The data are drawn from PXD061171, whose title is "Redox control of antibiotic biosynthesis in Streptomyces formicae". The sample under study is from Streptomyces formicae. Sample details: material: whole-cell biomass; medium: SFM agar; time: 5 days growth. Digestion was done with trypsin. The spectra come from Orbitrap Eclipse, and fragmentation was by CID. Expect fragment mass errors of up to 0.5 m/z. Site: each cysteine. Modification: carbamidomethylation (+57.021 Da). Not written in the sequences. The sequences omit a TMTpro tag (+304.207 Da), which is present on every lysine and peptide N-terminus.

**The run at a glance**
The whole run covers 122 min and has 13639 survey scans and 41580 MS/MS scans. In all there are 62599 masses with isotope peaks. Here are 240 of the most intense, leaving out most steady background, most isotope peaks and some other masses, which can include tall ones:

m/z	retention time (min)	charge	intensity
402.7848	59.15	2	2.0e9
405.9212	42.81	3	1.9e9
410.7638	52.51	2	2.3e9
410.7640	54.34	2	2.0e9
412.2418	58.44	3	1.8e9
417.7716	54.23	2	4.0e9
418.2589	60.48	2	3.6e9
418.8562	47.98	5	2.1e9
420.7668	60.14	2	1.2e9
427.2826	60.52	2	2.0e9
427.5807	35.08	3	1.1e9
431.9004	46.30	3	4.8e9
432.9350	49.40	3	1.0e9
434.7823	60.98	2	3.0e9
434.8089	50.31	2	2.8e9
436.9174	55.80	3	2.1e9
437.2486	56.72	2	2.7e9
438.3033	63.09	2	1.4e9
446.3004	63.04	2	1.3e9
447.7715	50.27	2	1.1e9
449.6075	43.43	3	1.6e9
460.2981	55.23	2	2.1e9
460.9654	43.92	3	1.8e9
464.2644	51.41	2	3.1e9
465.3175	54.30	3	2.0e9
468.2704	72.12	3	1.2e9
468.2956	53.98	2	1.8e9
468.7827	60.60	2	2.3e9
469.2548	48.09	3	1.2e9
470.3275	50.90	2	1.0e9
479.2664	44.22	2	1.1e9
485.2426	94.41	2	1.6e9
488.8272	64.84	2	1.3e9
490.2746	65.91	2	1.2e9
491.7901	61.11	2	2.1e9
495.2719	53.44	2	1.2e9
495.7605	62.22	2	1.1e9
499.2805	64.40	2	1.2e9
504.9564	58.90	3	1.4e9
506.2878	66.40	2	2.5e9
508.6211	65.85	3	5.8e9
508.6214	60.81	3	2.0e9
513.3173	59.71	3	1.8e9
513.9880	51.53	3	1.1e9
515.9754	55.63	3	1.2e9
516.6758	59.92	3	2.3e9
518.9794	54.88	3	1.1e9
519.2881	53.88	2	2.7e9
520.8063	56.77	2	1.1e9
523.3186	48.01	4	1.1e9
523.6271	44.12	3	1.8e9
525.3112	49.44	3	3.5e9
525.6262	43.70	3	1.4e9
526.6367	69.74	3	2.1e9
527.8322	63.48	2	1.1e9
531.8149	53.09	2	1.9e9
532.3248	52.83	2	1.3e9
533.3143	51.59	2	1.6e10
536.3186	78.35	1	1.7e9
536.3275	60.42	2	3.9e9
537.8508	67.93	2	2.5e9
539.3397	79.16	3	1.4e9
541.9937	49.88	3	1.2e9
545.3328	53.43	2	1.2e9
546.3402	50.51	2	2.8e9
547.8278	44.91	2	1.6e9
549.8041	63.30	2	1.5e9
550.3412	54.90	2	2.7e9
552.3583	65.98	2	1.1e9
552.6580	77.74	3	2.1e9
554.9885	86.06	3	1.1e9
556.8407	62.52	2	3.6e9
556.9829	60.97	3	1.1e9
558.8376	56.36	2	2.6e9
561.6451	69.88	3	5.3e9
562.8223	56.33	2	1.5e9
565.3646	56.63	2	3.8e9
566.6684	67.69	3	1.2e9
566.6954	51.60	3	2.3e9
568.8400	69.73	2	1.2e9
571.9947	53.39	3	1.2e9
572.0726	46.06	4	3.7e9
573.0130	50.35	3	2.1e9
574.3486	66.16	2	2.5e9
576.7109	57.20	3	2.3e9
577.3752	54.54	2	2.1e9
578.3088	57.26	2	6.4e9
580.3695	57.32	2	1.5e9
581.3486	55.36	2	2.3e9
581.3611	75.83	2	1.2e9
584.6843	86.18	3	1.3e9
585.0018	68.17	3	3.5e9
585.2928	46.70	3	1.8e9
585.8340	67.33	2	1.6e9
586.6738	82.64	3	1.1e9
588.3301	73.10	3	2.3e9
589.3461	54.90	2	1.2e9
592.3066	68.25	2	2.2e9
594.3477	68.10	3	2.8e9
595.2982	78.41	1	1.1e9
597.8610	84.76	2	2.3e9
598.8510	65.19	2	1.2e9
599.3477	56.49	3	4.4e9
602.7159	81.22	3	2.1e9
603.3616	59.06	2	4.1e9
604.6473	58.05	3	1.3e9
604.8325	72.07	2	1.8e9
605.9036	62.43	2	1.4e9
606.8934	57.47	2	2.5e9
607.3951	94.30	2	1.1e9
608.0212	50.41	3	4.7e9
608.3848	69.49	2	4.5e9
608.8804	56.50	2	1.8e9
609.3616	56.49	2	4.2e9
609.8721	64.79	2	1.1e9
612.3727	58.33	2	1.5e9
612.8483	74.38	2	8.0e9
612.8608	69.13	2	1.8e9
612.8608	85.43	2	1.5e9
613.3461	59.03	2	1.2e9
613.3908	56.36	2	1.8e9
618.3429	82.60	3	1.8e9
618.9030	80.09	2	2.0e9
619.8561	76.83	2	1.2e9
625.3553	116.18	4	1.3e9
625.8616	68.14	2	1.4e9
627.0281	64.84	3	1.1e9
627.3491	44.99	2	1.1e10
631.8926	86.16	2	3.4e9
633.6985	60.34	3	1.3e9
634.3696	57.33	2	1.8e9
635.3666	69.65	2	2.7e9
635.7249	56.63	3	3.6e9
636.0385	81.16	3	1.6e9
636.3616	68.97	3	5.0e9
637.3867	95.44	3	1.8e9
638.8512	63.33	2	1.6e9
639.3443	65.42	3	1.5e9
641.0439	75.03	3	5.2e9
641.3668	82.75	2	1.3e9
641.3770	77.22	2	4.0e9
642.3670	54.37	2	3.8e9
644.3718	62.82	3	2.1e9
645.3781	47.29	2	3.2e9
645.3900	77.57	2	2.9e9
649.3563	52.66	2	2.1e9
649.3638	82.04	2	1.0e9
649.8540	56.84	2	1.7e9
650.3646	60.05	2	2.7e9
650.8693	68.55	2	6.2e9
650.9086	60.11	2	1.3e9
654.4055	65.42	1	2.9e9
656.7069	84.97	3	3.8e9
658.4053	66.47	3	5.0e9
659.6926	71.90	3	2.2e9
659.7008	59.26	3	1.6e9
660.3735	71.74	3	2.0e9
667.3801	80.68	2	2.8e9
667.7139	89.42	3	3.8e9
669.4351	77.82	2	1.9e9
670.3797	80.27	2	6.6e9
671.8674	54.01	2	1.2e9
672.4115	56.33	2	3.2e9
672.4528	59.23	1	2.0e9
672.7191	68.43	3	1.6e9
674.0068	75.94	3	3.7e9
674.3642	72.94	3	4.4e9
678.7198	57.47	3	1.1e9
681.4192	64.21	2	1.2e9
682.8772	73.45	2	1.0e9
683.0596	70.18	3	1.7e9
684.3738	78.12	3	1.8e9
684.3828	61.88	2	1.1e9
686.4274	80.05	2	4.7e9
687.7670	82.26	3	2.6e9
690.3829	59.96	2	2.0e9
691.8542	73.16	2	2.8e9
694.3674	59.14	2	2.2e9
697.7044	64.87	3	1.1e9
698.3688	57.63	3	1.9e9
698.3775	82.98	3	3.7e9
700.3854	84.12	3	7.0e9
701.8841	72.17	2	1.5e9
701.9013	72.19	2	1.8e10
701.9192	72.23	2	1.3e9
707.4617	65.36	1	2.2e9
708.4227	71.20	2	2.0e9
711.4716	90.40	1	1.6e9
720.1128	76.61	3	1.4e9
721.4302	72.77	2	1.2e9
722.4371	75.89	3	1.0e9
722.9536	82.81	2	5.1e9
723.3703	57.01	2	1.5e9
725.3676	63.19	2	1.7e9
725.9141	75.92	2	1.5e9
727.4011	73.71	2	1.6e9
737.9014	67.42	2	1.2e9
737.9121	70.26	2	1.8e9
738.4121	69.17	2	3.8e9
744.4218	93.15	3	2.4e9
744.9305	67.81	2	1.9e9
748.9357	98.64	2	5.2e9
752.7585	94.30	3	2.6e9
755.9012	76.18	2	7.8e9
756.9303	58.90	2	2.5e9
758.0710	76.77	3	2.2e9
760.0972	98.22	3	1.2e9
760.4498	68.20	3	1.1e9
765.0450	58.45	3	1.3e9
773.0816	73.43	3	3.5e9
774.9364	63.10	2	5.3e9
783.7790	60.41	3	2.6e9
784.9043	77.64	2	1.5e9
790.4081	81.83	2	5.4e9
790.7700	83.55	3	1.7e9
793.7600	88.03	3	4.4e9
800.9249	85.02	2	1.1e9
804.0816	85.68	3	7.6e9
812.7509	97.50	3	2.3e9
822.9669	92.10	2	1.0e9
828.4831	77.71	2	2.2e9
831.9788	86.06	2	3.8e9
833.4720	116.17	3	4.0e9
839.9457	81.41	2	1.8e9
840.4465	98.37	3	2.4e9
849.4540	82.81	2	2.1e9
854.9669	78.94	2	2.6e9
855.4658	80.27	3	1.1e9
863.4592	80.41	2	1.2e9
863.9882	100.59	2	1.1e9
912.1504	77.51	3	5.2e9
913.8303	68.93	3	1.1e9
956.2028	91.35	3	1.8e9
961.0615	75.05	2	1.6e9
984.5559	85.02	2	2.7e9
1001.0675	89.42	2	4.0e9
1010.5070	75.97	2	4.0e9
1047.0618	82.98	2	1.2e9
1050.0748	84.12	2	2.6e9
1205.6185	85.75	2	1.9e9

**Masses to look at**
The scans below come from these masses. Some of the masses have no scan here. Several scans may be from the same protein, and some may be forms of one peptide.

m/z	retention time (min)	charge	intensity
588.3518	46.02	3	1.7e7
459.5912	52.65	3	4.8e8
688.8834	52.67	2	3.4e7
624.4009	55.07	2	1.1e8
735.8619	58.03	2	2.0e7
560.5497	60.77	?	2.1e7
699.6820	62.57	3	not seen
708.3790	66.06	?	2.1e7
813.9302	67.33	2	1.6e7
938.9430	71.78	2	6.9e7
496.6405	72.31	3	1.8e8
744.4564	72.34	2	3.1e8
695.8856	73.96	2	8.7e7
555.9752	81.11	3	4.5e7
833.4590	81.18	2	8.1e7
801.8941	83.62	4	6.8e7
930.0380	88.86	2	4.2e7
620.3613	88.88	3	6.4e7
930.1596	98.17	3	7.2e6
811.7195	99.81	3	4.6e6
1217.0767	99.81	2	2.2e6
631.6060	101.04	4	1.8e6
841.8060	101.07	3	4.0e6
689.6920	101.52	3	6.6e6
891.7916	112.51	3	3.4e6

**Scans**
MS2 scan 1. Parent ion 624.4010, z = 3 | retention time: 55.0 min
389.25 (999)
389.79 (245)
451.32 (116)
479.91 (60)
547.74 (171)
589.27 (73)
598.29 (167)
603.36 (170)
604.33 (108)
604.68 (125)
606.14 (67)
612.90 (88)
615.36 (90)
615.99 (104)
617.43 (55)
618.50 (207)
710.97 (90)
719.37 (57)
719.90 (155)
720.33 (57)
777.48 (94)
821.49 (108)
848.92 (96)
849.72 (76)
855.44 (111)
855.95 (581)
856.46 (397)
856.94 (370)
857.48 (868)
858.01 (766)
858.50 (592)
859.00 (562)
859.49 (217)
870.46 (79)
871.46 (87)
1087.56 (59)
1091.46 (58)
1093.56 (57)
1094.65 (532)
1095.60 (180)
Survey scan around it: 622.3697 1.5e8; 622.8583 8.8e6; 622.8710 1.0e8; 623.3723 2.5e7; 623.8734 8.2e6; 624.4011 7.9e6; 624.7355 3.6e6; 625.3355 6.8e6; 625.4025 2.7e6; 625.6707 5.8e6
Proposed peptide: EKLDGLRK, 55%
Protein: ESAT-6-like protein (KY5_4649, A0A291QDU2), if the peptide is right
Fragment assignments: y4++ at 389.25 | y1 at 451.32 | b4++ at 547.74 | y2-H2O at 589.27 | parent-H2O+++ at 618.50 | y7++ at 719.90 | y3 at 720.33 | y4 at 777.48 | b4 at 1094.65 | b4 iso1 at 1095.60

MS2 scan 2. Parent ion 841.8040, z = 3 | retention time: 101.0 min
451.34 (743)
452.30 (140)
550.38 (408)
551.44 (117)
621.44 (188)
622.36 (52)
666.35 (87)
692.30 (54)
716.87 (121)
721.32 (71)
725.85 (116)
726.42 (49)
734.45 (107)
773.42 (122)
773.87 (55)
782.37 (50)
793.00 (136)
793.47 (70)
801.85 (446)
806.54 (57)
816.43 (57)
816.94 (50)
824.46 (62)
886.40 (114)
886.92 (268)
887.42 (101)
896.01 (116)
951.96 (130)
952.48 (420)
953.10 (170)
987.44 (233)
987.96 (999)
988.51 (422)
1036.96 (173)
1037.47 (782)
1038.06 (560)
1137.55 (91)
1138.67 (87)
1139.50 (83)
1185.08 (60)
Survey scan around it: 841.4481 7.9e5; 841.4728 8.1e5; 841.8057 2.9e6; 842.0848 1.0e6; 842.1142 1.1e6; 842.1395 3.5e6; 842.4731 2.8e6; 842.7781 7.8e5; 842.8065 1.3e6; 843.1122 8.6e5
Proposed peptide: LAEFGTTIFAEM[Oxidation]SALAVK, 90%
Protein: Probable N-succinyldiaminopimelate aminotransferase DapC (KY5_4247c, A0A291QCT9)
Fragment assignments: y1 at 451.34 | y1 iso1 at 452.30 | y2 at 550.38 | y2 iso1 at 551.44 | y3 at 621.44 | y3 iso1 at 622.36 | y4 at 734.45 | b12++ at 816.43 | b14-H2O++ at 886.40 | b15++ at 952.48 | b16++ at 987.96 | b17++ at 1037.47 | b8 at 1137.55

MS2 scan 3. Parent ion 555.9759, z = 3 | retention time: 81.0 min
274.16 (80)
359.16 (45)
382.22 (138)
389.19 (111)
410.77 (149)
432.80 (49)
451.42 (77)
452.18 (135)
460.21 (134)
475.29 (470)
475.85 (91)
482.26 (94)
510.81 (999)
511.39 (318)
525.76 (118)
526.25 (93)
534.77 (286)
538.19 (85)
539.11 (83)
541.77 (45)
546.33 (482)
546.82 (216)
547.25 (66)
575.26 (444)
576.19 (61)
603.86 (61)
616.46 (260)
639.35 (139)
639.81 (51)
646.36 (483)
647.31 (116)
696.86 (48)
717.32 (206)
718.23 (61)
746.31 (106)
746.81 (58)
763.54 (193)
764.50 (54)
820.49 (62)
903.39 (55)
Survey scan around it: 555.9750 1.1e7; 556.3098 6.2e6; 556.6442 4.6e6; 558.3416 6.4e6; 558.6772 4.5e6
Proposed peptide: VVLFGEAADADVR, 99%
Protein: UDP-N-acetylmuramoyl-tripeptide--D-alanyl-D-alanine ligase (murF, A0A291Q6E9)
Fragment assignments: y2 at 274.16 | y7++ at 359.16 | b4++ at 382.22 | y3 at 389.19 | b5++ at 410.77 | y9++ at 452.18 | y4 at 460.21 | a2 or b6++ at 475.29 | b7++ at 510.81 | y10++ at 525.76 | b8++ at 546.33 | y5 at 575.26 | y5 iso1 at 576.19 | b9++ at 603.86 | b3 at 616.46 | b10++ at 639.35 | y6 at 646.36 | y6 iso1 at 647.31 | b11++ at 696.86 | y7 at 717.32 | y7 iso1 at 718.23 | b12++ at 746.31 | b4 at 763.54 | b4 iso1 at 764.50 | b5 at 820.49 | y9 at 903.39

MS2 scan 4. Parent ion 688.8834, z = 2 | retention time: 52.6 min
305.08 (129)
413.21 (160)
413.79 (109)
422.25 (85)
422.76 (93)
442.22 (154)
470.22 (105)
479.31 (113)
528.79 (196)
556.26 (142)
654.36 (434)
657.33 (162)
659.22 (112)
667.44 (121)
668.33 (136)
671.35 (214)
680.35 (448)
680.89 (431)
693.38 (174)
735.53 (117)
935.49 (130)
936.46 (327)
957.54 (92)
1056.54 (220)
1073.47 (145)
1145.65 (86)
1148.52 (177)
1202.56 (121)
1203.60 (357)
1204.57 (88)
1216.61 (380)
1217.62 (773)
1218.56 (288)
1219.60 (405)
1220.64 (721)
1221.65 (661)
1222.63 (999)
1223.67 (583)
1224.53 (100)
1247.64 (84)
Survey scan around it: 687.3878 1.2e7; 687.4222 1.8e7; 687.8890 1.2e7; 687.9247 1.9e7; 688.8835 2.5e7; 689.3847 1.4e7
Proposed peptide: HNEGTLVFR, 98%
Protein: Glutamate--tRNA ligase (gltX, A0A291QH24)
Fragment assignments: y2-NH3 at 305.08 | b5++ at 422.25 | b1 at 442.22 | b2 at 556.26 | a3 at 657.33 | b3-H2O at 667.44 | b3-NH3 at 668.33 | y8 at 935.49 | b8 at 1202.56

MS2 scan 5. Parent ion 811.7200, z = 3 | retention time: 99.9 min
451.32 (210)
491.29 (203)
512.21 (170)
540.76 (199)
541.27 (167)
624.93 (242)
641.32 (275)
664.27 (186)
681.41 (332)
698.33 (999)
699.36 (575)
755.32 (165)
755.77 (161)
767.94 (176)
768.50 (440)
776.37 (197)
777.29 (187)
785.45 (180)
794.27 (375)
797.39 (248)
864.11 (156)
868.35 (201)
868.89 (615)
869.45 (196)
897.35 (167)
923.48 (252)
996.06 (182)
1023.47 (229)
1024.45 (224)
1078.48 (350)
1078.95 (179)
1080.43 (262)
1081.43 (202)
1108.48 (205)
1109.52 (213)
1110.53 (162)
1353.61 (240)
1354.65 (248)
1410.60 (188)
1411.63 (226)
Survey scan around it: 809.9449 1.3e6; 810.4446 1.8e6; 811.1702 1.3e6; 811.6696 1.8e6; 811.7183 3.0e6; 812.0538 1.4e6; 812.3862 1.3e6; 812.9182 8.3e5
Proposed peptide: WLGFDWDEGPEVGGPHAPY, 99%
Protein: Glutamate--tRNA ligase (gltX, A0A291QH24)
Fragment assignments: b1 at 491.29 | y10++ at 512.21 | y11++ at 540.76 | y6 at 641.32 | y7 at 698.33 | y7 iso1 at 699.36 | y14++ at 755.77 | y8 at 797.39 | b12++ at 868.89 | b13++ at 897.35 | b5 at 923.48 | y10 at 1023.47 | b17++ at 1078.48 | y11 at 1080.43 | y11 iso1 at 1081.43 | b6 at 1109.52 | b6 iso1 at 1110.53 | b8 at 1353.61 | b8 iso1 at 1354.65 | b9 at 1410.60

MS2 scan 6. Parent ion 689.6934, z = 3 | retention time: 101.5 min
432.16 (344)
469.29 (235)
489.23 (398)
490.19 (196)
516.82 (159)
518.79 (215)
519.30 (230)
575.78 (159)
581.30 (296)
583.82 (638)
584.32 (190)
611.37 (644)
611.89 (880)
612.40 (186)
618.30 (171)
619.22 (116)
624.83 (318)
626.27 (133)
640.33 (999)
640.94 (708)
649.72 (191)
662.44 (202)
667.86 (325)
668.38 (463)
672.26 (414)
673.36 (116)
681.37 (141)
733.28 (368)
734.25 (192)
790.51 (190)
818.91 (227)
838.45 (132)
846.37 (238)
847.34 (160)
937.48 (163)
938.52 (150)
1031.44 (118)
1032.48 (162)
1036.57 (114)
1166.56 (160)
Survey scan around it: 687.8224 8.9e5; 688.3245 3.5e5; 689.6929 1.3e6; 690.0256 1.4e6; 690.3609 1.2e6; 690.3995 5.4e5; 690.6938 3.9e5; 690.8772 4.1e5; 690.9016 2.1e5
Proposed peptide: WTVFVVNALDEGPCR, 90%
Protein: Transcriptional regulator, HxlR family (KY5_7703, A0A291QLY7)
Fragment assignments: y3 at 432.16 | y4 at 489.23 | b7++ at 575.78 | b8++ at 611.37 | y5 at 618.30 | b9++ at 668.38 | y6 at 733.28 | y6 iso1 at 734.25 | b12++ at 818.91 | b4 at 838.45 | y7 at 846.37 | y7 iso1 at 847.34 | b5 at 937.48 | y9 at 1031.44 | b6 at 1036.57

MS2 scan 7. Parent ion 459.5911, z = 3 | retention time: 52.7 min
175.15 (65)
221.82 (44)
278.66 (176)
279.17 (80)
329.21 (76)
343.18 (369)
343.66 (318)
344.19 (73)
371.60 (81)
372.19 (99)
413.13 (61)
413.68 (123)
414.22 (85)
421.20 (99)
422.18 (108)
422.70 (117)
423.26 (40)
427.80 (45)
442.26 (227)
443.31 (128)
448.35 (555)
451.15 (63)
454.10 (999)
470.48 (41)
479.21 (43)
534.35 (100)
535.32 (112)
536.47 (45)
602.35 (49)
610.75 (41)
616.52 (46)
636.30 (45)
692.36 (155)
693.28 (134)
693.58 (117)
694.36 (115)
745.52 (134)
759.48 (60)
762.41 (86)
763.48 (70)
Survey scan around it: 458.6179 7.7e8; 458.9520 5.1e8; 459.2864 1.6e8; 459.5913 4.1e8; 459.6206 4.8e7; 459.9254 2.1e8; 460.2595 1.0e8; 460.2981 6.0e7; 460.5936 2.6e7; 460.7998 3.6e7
Proposed peptide: HNEGTLVFR, 99%
Protein: Glutamate--tRNA ligase (gltX, A0A291QH24)
Fragment assignments: y1 at 175.15 | b1++ at 221.82 | b2++ at 278.66 | b3++ at 343.18 | b4++ at 372.19 | b5-NH3++ or b5-H2O++ at 413.68 | a1 at 414.22 | y3 at 421.20 | b5++ at 422.70 | b1 at 442.26 | y4 at 534.35 | y6 at 692.36

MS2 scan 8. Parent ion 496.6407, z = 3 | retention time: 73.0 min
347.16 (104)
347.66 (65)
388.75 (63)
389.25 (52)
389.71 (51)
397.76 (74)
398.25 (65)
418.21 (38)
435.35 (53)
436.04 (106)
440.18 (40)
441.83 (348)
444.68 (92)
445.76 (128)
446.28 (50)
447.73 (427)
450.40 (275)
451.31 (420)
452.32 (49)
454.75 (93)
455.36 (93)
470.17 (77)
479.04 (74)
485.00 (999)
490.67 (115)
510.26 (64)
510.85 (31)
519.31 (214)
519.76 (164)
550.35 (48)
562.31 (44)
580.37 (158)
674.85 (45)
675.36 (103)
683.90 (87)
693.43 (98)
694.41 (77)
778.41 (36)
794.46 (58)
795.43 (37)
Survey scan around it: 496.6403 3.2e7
Proposed peptide: YLQTGAVK, 90%
Protein: Aerobic glycerol-3-phosphate dehydrogenase (KY5_1464, A0A291Q4E6)
Fragment assignments: a1 at 440.18 | y1 at 451.31 | y1 iso1 at 452.32 | y6++ at 454.75 | parent-H2O+++ at 490.67 | b7++ at 519.31 | y2 at 550.35

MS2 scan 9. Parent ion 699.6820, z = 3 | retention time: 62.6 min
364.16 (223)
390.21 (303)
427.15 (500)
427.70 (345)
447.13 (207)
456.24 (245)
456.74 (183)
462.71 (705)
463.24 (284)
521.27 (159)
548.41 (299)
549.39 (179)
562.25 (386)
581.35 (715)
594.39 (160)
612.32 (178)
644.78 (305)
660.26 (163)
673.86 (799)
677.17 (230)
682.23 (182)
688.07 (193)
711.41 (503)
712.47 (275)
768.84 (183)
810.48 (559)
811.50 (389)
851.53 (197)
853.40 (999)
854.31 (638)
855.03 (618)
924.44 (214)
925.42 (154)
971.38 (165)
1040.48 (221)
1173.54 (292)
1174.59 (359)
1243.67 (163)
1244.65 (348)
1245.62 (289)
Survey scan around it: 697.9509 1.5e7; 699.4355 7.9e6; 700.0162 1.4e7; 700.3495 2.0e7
Proposed peptide: GYSVVTFDAPGHGDGTGR, 90%
Protein: Hydrolase, putative (KY5_6755c, A0A291QJZ1)
Fragment assignments: y4 at 390.21 | y9++ at 427.15 | b6++ at 456.24 | y10++ at 462.71 | y6 at 562.25 | b3 at 612.32 | y13++ at 644.78 | y7-NH3 at 682.23 | b4 at 711.41 | b4 iso1 at 712.47 | b12++ at 768.84 | b5 at 810.48 | y9 at 853.40 | y9 iso1 at 854.31 | y10 at 924.44 | y10 iso1 at 925.42 | b7-H2O at 1040.48 | b8 at 1173.54 | b9 at 1244.65 | b9 iso1 at 1245.62

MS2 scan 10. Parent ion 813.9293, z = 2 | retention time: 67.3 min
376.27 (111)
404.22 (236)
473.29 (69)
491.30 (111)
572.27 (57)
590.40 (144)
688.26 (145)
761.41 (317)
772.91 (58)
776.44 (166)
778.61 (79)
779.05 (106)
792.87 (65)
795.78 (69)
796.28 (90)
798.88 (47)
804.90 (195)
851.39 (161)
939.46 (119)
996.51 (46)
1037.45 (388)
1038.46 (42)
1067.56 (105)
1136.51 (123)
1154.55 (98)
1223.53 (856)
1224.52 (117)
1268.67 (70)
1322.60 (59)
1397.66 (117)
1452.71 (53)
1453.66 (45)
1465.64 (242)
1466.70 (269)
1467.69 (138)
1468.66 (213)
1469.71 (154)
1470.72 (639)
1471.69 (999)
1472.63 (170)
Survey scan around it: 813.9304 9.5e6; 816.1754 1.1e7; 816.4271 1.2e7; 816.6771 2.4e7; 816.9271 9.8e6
Proposed peptide: VSVWYGASGGPSR, 99%
Protein: Integrin-like protein (KY5_7577, A0A291QMC9)
Fragment assignments: a1 at 376.27 | b1 at 404.22 | b2 at 491.30 | b3-H2O at 572.27 | b3 at 590.40 | y8 at 688.26 | b4 at 776.44 | parent-H2O++ at 804.90 | y9 at 851.39 | b5 at 939.46 | b6 at 996.51 | y10 at 1037.45 | y10 iso1 at 1038.46 | b7 at 1067.56 | y11 at 1136.51 | b8 at 1154.55 | y12 at 1223.53 | y12 iso1 at 1224.52 | b10 at 1268.67 | b12 at 1452.71 | b12 iso1 at 1453.66

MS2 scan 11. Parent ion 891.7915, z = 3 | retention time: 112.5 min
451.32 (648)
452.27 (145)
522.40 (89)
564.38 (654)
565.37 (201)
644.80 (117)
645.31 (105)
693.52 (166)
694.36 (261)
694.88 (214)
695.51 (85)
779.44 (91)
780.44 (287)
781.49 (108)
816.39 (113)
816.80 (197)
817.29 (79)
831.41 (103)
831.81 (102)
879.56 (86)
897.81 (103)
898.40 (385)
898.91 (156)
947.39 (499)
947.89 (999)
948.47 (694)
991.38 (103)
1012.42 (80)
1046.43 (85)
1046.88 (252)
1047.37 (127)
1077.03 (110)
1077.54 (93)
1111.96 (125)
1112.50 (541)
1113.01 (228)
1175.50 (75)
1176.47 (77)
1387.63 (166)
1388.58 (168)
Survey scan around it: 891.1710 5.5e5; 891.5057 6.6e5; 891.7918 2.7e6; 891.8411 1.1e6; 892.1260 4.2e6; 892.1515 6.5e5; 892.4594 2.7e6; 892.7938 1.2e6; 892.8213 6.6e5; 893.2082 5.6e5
Proposed peptide: GVCDFEYLVDEYVSELK, 99%
Protein: Hydrolase, putative (KY5_6755c, A0A291QJZ1)
Fragment assignments: y1 at 451.32 | y1 iso1 at 452.27 | y2 at 564.38 | y2 iso1 at 565.37 | b8++ at 644.80 | y3 or y9++ at 693.52 | b9++ at 694.36 | y4 at 780.44 | y4 iso1 at 781.49 | b11++ at 816.80 | y11++ at 831.41 | y5 at 879.56 | b12++ at 898.40 | b13++ at 947.89 | b14++ at 991.38 | b6 at 1012.42 | b15-H2O++ at 1046.43 | b16++ at 1112.50 | b7 at 1175.50 | b9 at 1387.63 | b9 iso1 at 1388.58

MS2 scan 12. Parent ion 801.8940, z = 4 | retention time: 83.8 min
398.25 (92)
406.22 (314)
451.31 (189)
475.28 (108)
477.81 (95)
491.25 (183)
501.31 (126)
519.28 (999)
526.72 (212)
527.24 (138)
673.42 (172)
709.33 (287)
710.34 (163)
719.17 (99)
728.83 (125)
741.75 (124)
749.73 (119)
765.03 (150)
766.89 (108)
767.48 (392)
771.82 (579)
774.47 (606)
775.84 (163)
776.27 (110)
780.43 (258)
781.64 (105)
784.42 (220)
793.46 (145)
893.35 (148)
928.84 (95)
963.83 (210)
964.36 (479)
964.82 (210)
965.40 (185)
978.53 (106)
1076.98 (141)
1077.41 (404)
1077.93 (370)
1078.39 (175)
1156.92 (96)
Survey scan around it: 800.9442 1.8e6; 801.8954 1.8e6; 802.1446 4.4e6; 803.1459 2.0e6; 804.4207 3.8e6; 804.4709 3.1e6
Proposed peptide: APHANWAPEDFDEAAWQAIAPHAQTR, 90%
Protein: Glutamate--tRNA ligase (gltX, A0A291QH24)
Fragment assignments: b5++ at 398.25 | y4 at 475.28 | b6++ at 491.25 | b7++ at 526.72 | y6 at 709.33 | y6 iso1 at 710.34 | y14++ at 775.84 | y7 at 780.43 | y8 or b13++ at 893.35 | y17++ or b15++ at 963.83 | y19++ at 1077.41 | b18++ at 1156.92

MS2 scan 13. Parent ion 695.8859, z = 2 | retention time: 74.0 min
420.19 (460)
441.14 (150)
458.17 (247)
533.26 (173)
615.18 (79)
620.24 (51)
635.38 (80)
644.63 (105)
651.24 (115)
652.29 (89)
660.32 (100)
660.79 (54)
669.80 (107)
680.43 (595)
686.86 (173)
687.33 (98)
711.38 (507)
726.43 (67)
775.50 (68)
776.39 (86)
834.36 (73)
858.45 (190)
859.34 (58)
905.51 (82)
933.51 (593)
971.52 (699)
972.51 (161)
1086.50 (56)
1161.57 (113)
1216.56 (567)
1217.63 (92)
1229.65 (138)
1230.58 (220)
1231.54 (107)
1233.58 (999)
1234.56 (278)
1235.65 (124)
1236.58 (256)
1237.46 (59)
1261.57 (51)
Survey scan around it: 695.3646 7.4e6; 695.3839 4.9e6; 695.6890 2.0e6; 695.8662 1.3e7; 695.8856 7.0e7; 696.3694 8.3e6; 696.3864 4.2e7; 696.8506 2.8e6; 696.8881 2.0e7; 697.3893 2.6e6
Proposed peptide: DLFPGVPADR, 99%
Protein: Hydrolase, putative (KY5_6755c, A0A291QJZ1)
Fragment assignments: b1 at 420.19 | y4-NH3 at 441.14 | y4 at 458.17 | b2 at 533.26 | b3 at 680.43 | parent-H2O++ at 686.86 | y7 at 711.38 | b5 at 834.36 | y8 at 858.45 | y8 iso1 at 859.34 | a6 at 905.51 | b6 at 933.51 | y9 at 971.52 | y9 iso1 at 972.51 | b9 at 1216.56 | b9 iso1 at 1217.63

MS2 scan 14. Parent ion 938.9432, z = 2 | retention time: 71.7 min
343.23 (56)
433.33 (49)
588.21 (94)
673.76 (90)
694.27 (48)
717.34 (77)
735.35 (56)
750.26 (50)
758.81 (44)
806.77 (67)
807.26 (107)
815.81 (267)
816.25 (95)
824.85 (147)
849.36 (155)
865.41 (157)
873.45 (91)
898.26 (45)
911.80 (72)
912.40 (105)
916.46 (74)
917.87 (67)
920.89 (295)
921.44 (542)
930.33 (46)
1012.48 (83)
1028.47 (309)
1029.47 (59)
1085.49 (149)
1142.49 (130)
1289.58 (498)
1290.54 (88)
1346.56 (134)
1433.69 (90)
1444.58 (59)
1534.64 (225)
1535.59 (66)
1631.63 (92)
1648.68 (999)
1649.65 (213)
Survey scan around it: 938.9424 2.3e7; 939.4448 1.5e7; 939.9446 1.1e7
Proposed peptide: QCTGNYGGFGSTNPL, 99%
Protein: Lysozyme (KY5_5424c, A0A291QFQ6)
Fragment assignments: y3 at 343.23 | b1 at 433.33 | y6 at 588.21 | b3 at 694.27 | y7-H2O at 717.34 | y7 at 735.35 | y9 at 849.36 | b5 at 865.41 | y10 at 1012.48 | b6 at 1028.47 | b6 iso1 at 1029.47 | b7 at 1085.49 | b8 at 1142.49 | b9 at 1289.58 | b9 iso1 at 1290.54 | b10 at 1346.56 | b11 at 1433.69 | y14 at 1444.58 | b12 at 1534.64 | b12 iso1 at 1535.59 | b13-NH3 at 1631.63 | b13 at 1648.68 | b13 iso1 at 1649.65

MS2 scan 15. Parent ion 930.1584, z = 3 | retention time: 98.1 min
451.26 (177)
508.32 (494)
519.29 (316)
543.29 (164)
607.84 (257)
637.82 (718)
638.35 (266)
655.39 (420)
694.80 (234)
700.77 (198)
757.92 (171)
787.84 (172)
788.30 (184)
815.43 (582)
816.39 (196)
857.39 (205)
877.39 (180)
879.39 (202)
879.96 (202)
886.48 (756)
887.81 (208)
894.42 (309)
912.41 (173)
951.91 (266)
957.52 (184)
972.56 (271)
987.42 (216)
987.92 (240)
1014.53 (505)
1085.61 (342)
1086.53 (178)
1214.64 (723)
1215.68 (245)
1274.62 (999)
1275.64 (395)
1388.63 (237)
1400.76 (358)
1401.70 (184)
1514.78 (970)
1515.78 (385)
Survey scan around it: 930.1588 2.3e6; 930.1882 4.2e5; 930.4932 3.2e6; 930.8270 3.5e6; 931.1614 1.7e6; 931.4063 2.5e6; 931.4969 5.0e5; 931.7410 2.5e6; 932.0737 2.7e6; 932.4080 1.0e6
Proposed peptide: TLPGALDIEWNPYGAACFGK, 99%
Protein: Lysozyme (KY5_5424c, A0A291QFQ6)
Fragment assignments: y1 at 451.26 | y2 at 508.32 | b2 at 519.29 | b8++ at 543.29 | b9++ at 607.84 | y9++ at 637.82 | y3 at 655.39 | y10++ at 694.80 | b10++ at 700.77 | b11++ at 757.92 | y11++ at 788.30 | y4 at 815.43 | y4 iso1 at 816.39 | b6 at 857.39 | y5 at 886.48 | b13++ at 887.81 | b15++ at 951.91 | y6 at 957.52 | b7 at 972.56 | b16++ at 987.92 | y7 at 1014.53 | b8 at 1085.61 | b8 iso1 at 1086.53 | b9 at 1214.64 | b9 iso1 at 1215.68 | y9 at 1274.62 | y9 iso1 at 1275.64 | y10 at 1388.63 | b10 at 1400.76 | b10 iso1 at 1401.70 | b11 at 1514.78 | b11 iso1 at 1515.78

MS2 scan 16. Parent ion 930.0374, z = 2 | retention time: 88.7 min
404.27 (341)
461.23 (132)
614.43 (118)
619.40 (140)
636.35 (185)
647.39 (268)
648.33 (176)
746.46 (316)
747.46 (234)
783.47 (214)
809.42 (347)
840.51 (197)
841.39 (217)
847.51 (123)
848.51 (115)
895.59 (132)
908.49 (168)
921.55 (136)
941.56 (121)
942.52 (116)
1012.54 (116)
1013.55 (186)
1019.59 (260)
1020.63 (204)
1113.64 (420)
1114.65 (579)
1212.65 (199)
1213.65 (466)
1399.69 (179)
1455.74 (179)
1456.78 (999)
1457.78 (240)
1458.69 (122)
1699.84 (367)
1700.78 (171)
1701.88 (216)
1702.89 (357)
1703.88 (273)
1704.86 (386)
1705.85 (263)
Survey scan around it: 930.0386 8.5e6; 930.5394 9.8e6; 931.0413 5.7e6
Proposed peptide: VGWVTATPELVGAVR, 99%
Protein: Probable N-succinyldiaminopimelate aminotransferase DapC (KY5_4247c, A0A291QCT9)
Fragment assignments: b1 at 404.27 | b2 at 461.23 | y6 at 614.43 | a3 at 619.40 | b3 at 647.39 | b4 at 746.46 | y8 at 840.51 | b5 at 847.51 | y9 at 941.56 | y10 at 1012.54 | b7 at 1019.59 | b7 iso1 at 1020.63 | y11 at 1113.64 | y12 at 1212.65 | y14 at 1455.74

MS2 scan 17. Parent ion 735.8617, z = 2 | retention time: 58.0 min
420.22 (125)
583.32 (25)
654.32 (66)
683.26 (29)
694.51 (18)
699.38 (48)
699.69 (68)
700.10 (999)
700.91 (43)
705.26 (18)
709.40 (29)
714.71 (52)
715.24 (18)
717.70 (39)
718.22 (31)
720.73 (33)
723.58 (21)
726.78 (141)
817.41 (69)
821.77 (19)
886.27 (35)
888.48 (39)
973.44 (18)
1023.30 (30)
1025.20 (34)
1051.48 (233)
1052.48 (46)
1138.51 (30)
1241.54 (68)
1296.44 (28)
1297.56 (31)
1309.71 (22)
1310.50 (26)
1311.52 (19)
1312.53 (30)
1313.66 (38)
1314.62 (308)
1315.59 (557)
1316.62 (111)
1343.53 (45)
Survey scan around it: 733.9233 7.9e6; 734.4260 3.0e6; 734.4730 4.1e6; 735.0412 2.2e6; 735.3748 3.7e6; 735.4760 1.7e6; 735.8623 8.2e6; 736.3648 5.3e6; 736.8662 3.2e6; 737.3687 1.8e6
Proposed peptide: DYAYSSFSAR, 99%
Protein: Integrin-like protein (KY5_7577, A0A291QMC9)
Fragment assignments: b1 at 420.22 | b2 at 583.32 | parent-H2O++ at 726.78 | y8 at 888.48 | b6-H2O at 973.44 | y9 at 1051.48 | y9 iso1 at 1052.48 | b7 at 1138.51

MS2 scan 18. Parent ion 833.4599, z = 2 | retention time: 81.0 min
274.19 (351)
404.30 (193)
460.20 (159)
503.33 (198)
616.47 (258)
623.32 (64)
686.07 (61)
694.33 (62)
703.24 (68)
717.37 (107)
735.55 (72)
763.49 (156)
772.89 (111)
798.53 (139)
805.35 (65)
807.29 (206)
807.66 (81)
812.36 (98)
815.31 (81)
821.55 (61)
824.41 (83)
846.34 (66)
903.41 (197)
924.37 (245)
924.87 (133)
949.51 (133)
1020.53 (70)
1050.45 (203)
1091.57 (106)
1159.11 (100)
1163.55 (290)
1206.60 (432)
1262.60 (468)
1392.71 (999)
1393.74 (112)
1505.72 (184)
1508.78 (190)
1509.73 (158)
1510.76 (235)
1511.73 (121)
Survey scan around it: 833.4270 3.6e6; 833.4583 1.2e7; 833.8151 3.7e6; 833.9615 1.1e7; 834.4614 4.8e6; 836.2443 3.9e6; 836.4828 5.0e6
Same neutral mass as scan 3, at another charge and at about the same time. Shared peaks include that scan's b3, b4, y2, y4, y7 and y9.
Proposed peptide: VVLFGEAADADVR, 99%
Protein: UDP-N-acetylmuramoyl-tripeptide--D-alanyl-D-alanine ligase (murF, A0A291Q6E9)
Fragment assignments: y2 at 274.19 | b1 at 404.30 | y4 at 460.20 | b2 at 503.33 | b3 at 616.47 | y7 at 717.37 | a4 at 735.55 | b4 at 763.49 | parent-H2O++ at 824.41 | y8 at 846.34 | y9 at 903.41 | b6 at 949.51 | b7 at 1020.53 | y10 at 1050.45 | b8 at 1091.57 | y11 at 1163.55 | b9 at 1206.60 | y12 at 1262.60 | b11 at 1392.71 | b11 iso1 at 1393.74

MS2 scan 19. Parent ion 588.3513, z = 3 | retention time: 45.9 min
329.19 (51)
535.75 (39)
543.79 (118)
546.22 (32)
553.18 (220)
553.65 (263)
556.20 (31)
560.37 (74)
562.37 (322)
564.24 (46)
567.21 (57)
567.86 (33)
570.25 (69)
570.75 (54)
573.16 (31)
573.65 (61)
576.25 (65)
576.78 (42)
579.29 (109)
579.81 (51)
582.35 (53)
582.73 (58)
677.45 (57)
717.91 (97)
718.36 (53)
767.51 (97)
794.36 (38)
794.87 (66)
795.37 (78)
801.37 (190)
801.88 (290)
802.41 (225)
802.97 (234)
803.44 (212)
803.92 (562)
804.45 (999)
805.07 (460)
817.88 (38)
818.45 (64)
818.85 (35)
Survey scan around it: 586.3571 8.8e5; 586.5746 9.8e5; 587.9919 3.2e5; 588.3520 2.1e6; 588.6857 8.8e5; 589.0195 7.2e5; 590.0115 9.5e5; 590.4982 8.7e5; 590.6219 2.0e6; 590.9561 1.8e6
Proposed peptide: GTTLPNKNPGR, 90%
Protein: Integrin-like protein (KY5_7577, A0A291QMC9)
Fragment assignments: y3 at 329.19 | y7++ at 543.79 | b3 at 564.24 | b4 at 677.45 | b8++ at 717.91

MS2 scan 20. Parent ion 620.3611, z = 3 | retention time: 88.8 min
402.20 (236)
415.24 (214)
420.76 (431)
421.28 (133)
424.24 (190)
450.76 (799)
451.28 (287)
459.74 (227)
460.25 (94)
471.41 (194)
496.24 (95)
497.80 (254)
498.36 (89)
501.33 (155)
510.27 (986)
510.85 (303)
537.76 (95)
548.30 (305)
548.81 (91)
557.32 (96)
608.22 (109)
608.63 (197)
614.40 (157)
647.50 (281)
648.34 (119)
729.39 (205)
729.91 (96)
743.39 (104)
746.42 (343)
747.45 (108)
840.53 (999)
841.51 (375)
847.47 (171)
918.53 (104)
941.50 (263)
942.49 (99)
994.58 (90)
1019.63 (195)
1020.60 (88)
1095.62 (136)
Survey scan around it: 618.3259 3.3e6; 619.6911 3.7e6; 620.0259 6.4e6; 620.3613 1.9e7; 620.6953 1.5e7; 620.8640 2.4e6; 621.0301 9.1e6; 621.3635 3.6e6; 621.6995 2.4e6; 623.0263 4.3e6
The same neutral mass as scan 16, in a different charge state and at about the same time. Shared peaks include that scan's b3, b4, b5, b7, y6, y8 and y9.
Proposed peptide: VGWVTATPELVGAVR, 99%
Protein: Probable N-succinyldiaminopimelate aminotransferase DapC (KY5_4247c, A0A291QCT9)
Fragment assignments: y4 at 402.20 | y8++ at 420.76 | y9++ at 471.41 | y10-H2O++ at 497.80 | y5 at 501.33 | b7++ at 510.27 | y11-H2O++ at 548.30 | y11++ at 557.32 | y6 at 614.40 | b3 at 647.50 | b3 iso1 at 648.34 | b11++ at 729.39 | y7 at 743.39 | b4 at 746.42 | b4 iso1 at 747.45 | y8 at 840.53 | y8 iso1 at 841.51 | b5 at 847.47 | b6 at 918.53 | y9 at 941.50 | y9 iso1 at 942.49 | y10-H2O at 994.58 | b7 at 1019.63 | b7 iso1 at 1020.60 | y11-H2O at 1095.62

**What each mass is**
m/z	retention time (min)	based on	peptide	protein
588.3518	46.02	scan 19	GTTLPNKNPGR	Integrin-like protein (A0A291QMC9)
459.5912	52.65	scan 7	HNEGTLVFR	gltX
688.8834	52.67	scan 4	HNEGTLVFR	gltX
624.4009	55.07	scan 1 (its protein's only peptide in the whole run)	EKLDGLRK (uncertain)	ESAT-6-like protein (A0A291QDU2), if the peptide is right (rests on one peptide)
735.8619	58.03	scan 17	DYAYSSFSAR	Integrin-like protein (A0A291QMC9)
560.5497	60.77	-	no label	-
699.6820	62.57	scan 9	GYSVVTFDAPGHGDGTGR	Hydrolase, putative (A0A291QJZ1)
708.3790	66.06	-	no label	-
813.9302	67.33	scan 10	VSVWYGASGGPSR	Integrin-like protein (A0A291QMC9)
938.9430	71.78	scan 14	QCTGNYGGFGSTNPL	Lysozyme (A0A291QFQ6)
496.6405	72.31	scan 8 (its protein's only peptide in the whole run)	YLQTGAVK	Aerobic glycerol-3-phosphate dehydrogenase (A0A291Q4E6) (rests on one peptide)
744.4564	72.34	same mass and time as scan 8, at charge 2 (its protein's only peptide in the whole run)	YLQTGAVK	Aerobic glycerol-3-phosphate dehydrogenase (A0A291Q4E6) (rests on one peptide)
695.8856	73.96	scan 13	DLFPGVPADR	Hydrolase, putative (A0A291QJZ1)
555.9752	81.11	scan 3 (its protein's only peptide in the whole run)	VVLFGEAADADVR	murF (rests on one peptide)
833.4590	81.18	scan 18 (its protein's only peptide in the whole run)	VVLFGEAADADVR	murF (rests on one peptide)
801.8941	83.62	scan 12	APHANWAPEDFDEAAWQAIAPHAQTR	gltX
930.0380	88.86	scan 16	VGWVTATPELVGAVR	Probable N-succinyldiaminopimelate aminotransferase DapC (A0A291QCT9)
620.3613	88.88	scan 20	VGWVTATPELVGAVR	Probable N-succinyldiaminopimelate aminotransferase DapC (A0A291QCT9)
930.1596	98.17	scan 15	TLPGALDIEWNPYGAACFGK	Lysozyme (A0A291QFQ6)
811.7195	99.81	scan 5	WLGFDWDEGPEVGGPHAPY	gltX
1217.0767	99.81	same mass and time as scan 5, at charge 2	WLGFDWDEGPEVGGPHAPY	gltX
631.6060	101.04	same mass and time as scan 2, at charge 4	LAEFGTTIFAEM[Oxidation]SALAVK	Probable N-succinyldiaminopimelate aminotransferase DapC (A0A291QCT9)
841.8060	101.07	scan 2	LAEFGTTIFAEM[Oxidation]SALAVK	Probable N-succinyldiaminopimelate aminotransferase DapC (A0A291QCT9)
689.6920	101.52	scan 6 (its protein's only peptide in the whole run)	WTVFVVNALDEGPCR	Transcriptional regulator, HxlR family (A0A291QLY7) (rests on one peptide)
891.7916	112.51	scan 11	GVCDFEYLVDEYVSELK	Hydrolase, putative (A0A291QJZ1)

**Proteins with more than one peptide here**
- Scans 2, 16 and 20: 2 peptides of Probable N-succinyldiaminopimelate aminotransferase DapC (KY5_4247c, A0A291QCT9). These scans cover residues 16-33 and 252-266 of its 396 residues.
- Scans 4, 5, 7 and 12: 3 peptides of Glutamate--tRNA ligase (gltX, A0A291QH24). These scans cover residues 36-44, 67-85 and 351-376 of its 492 residues.
- Scans 9, 11 and 13: 3 peptides of Hydrolase, putative (KY5_6755c, A0A291QJZ1). These scans cover residues 99-116, 168-184 and 200-209 of its 300 residues.
- Scans 10, 17 and 19: 3 peptides of Integrin-like protein (KY5_7577, A0A291QMC9). These scans cover residues 45-54, 141-151 and 300-312 of its 455 residues.
- Scans 14 and 15: 2 peptides of Lysozyme (KY5_5424c, A0A291QFQ6). These scans cover residues 157-176 and 211-225 of its 275 residues.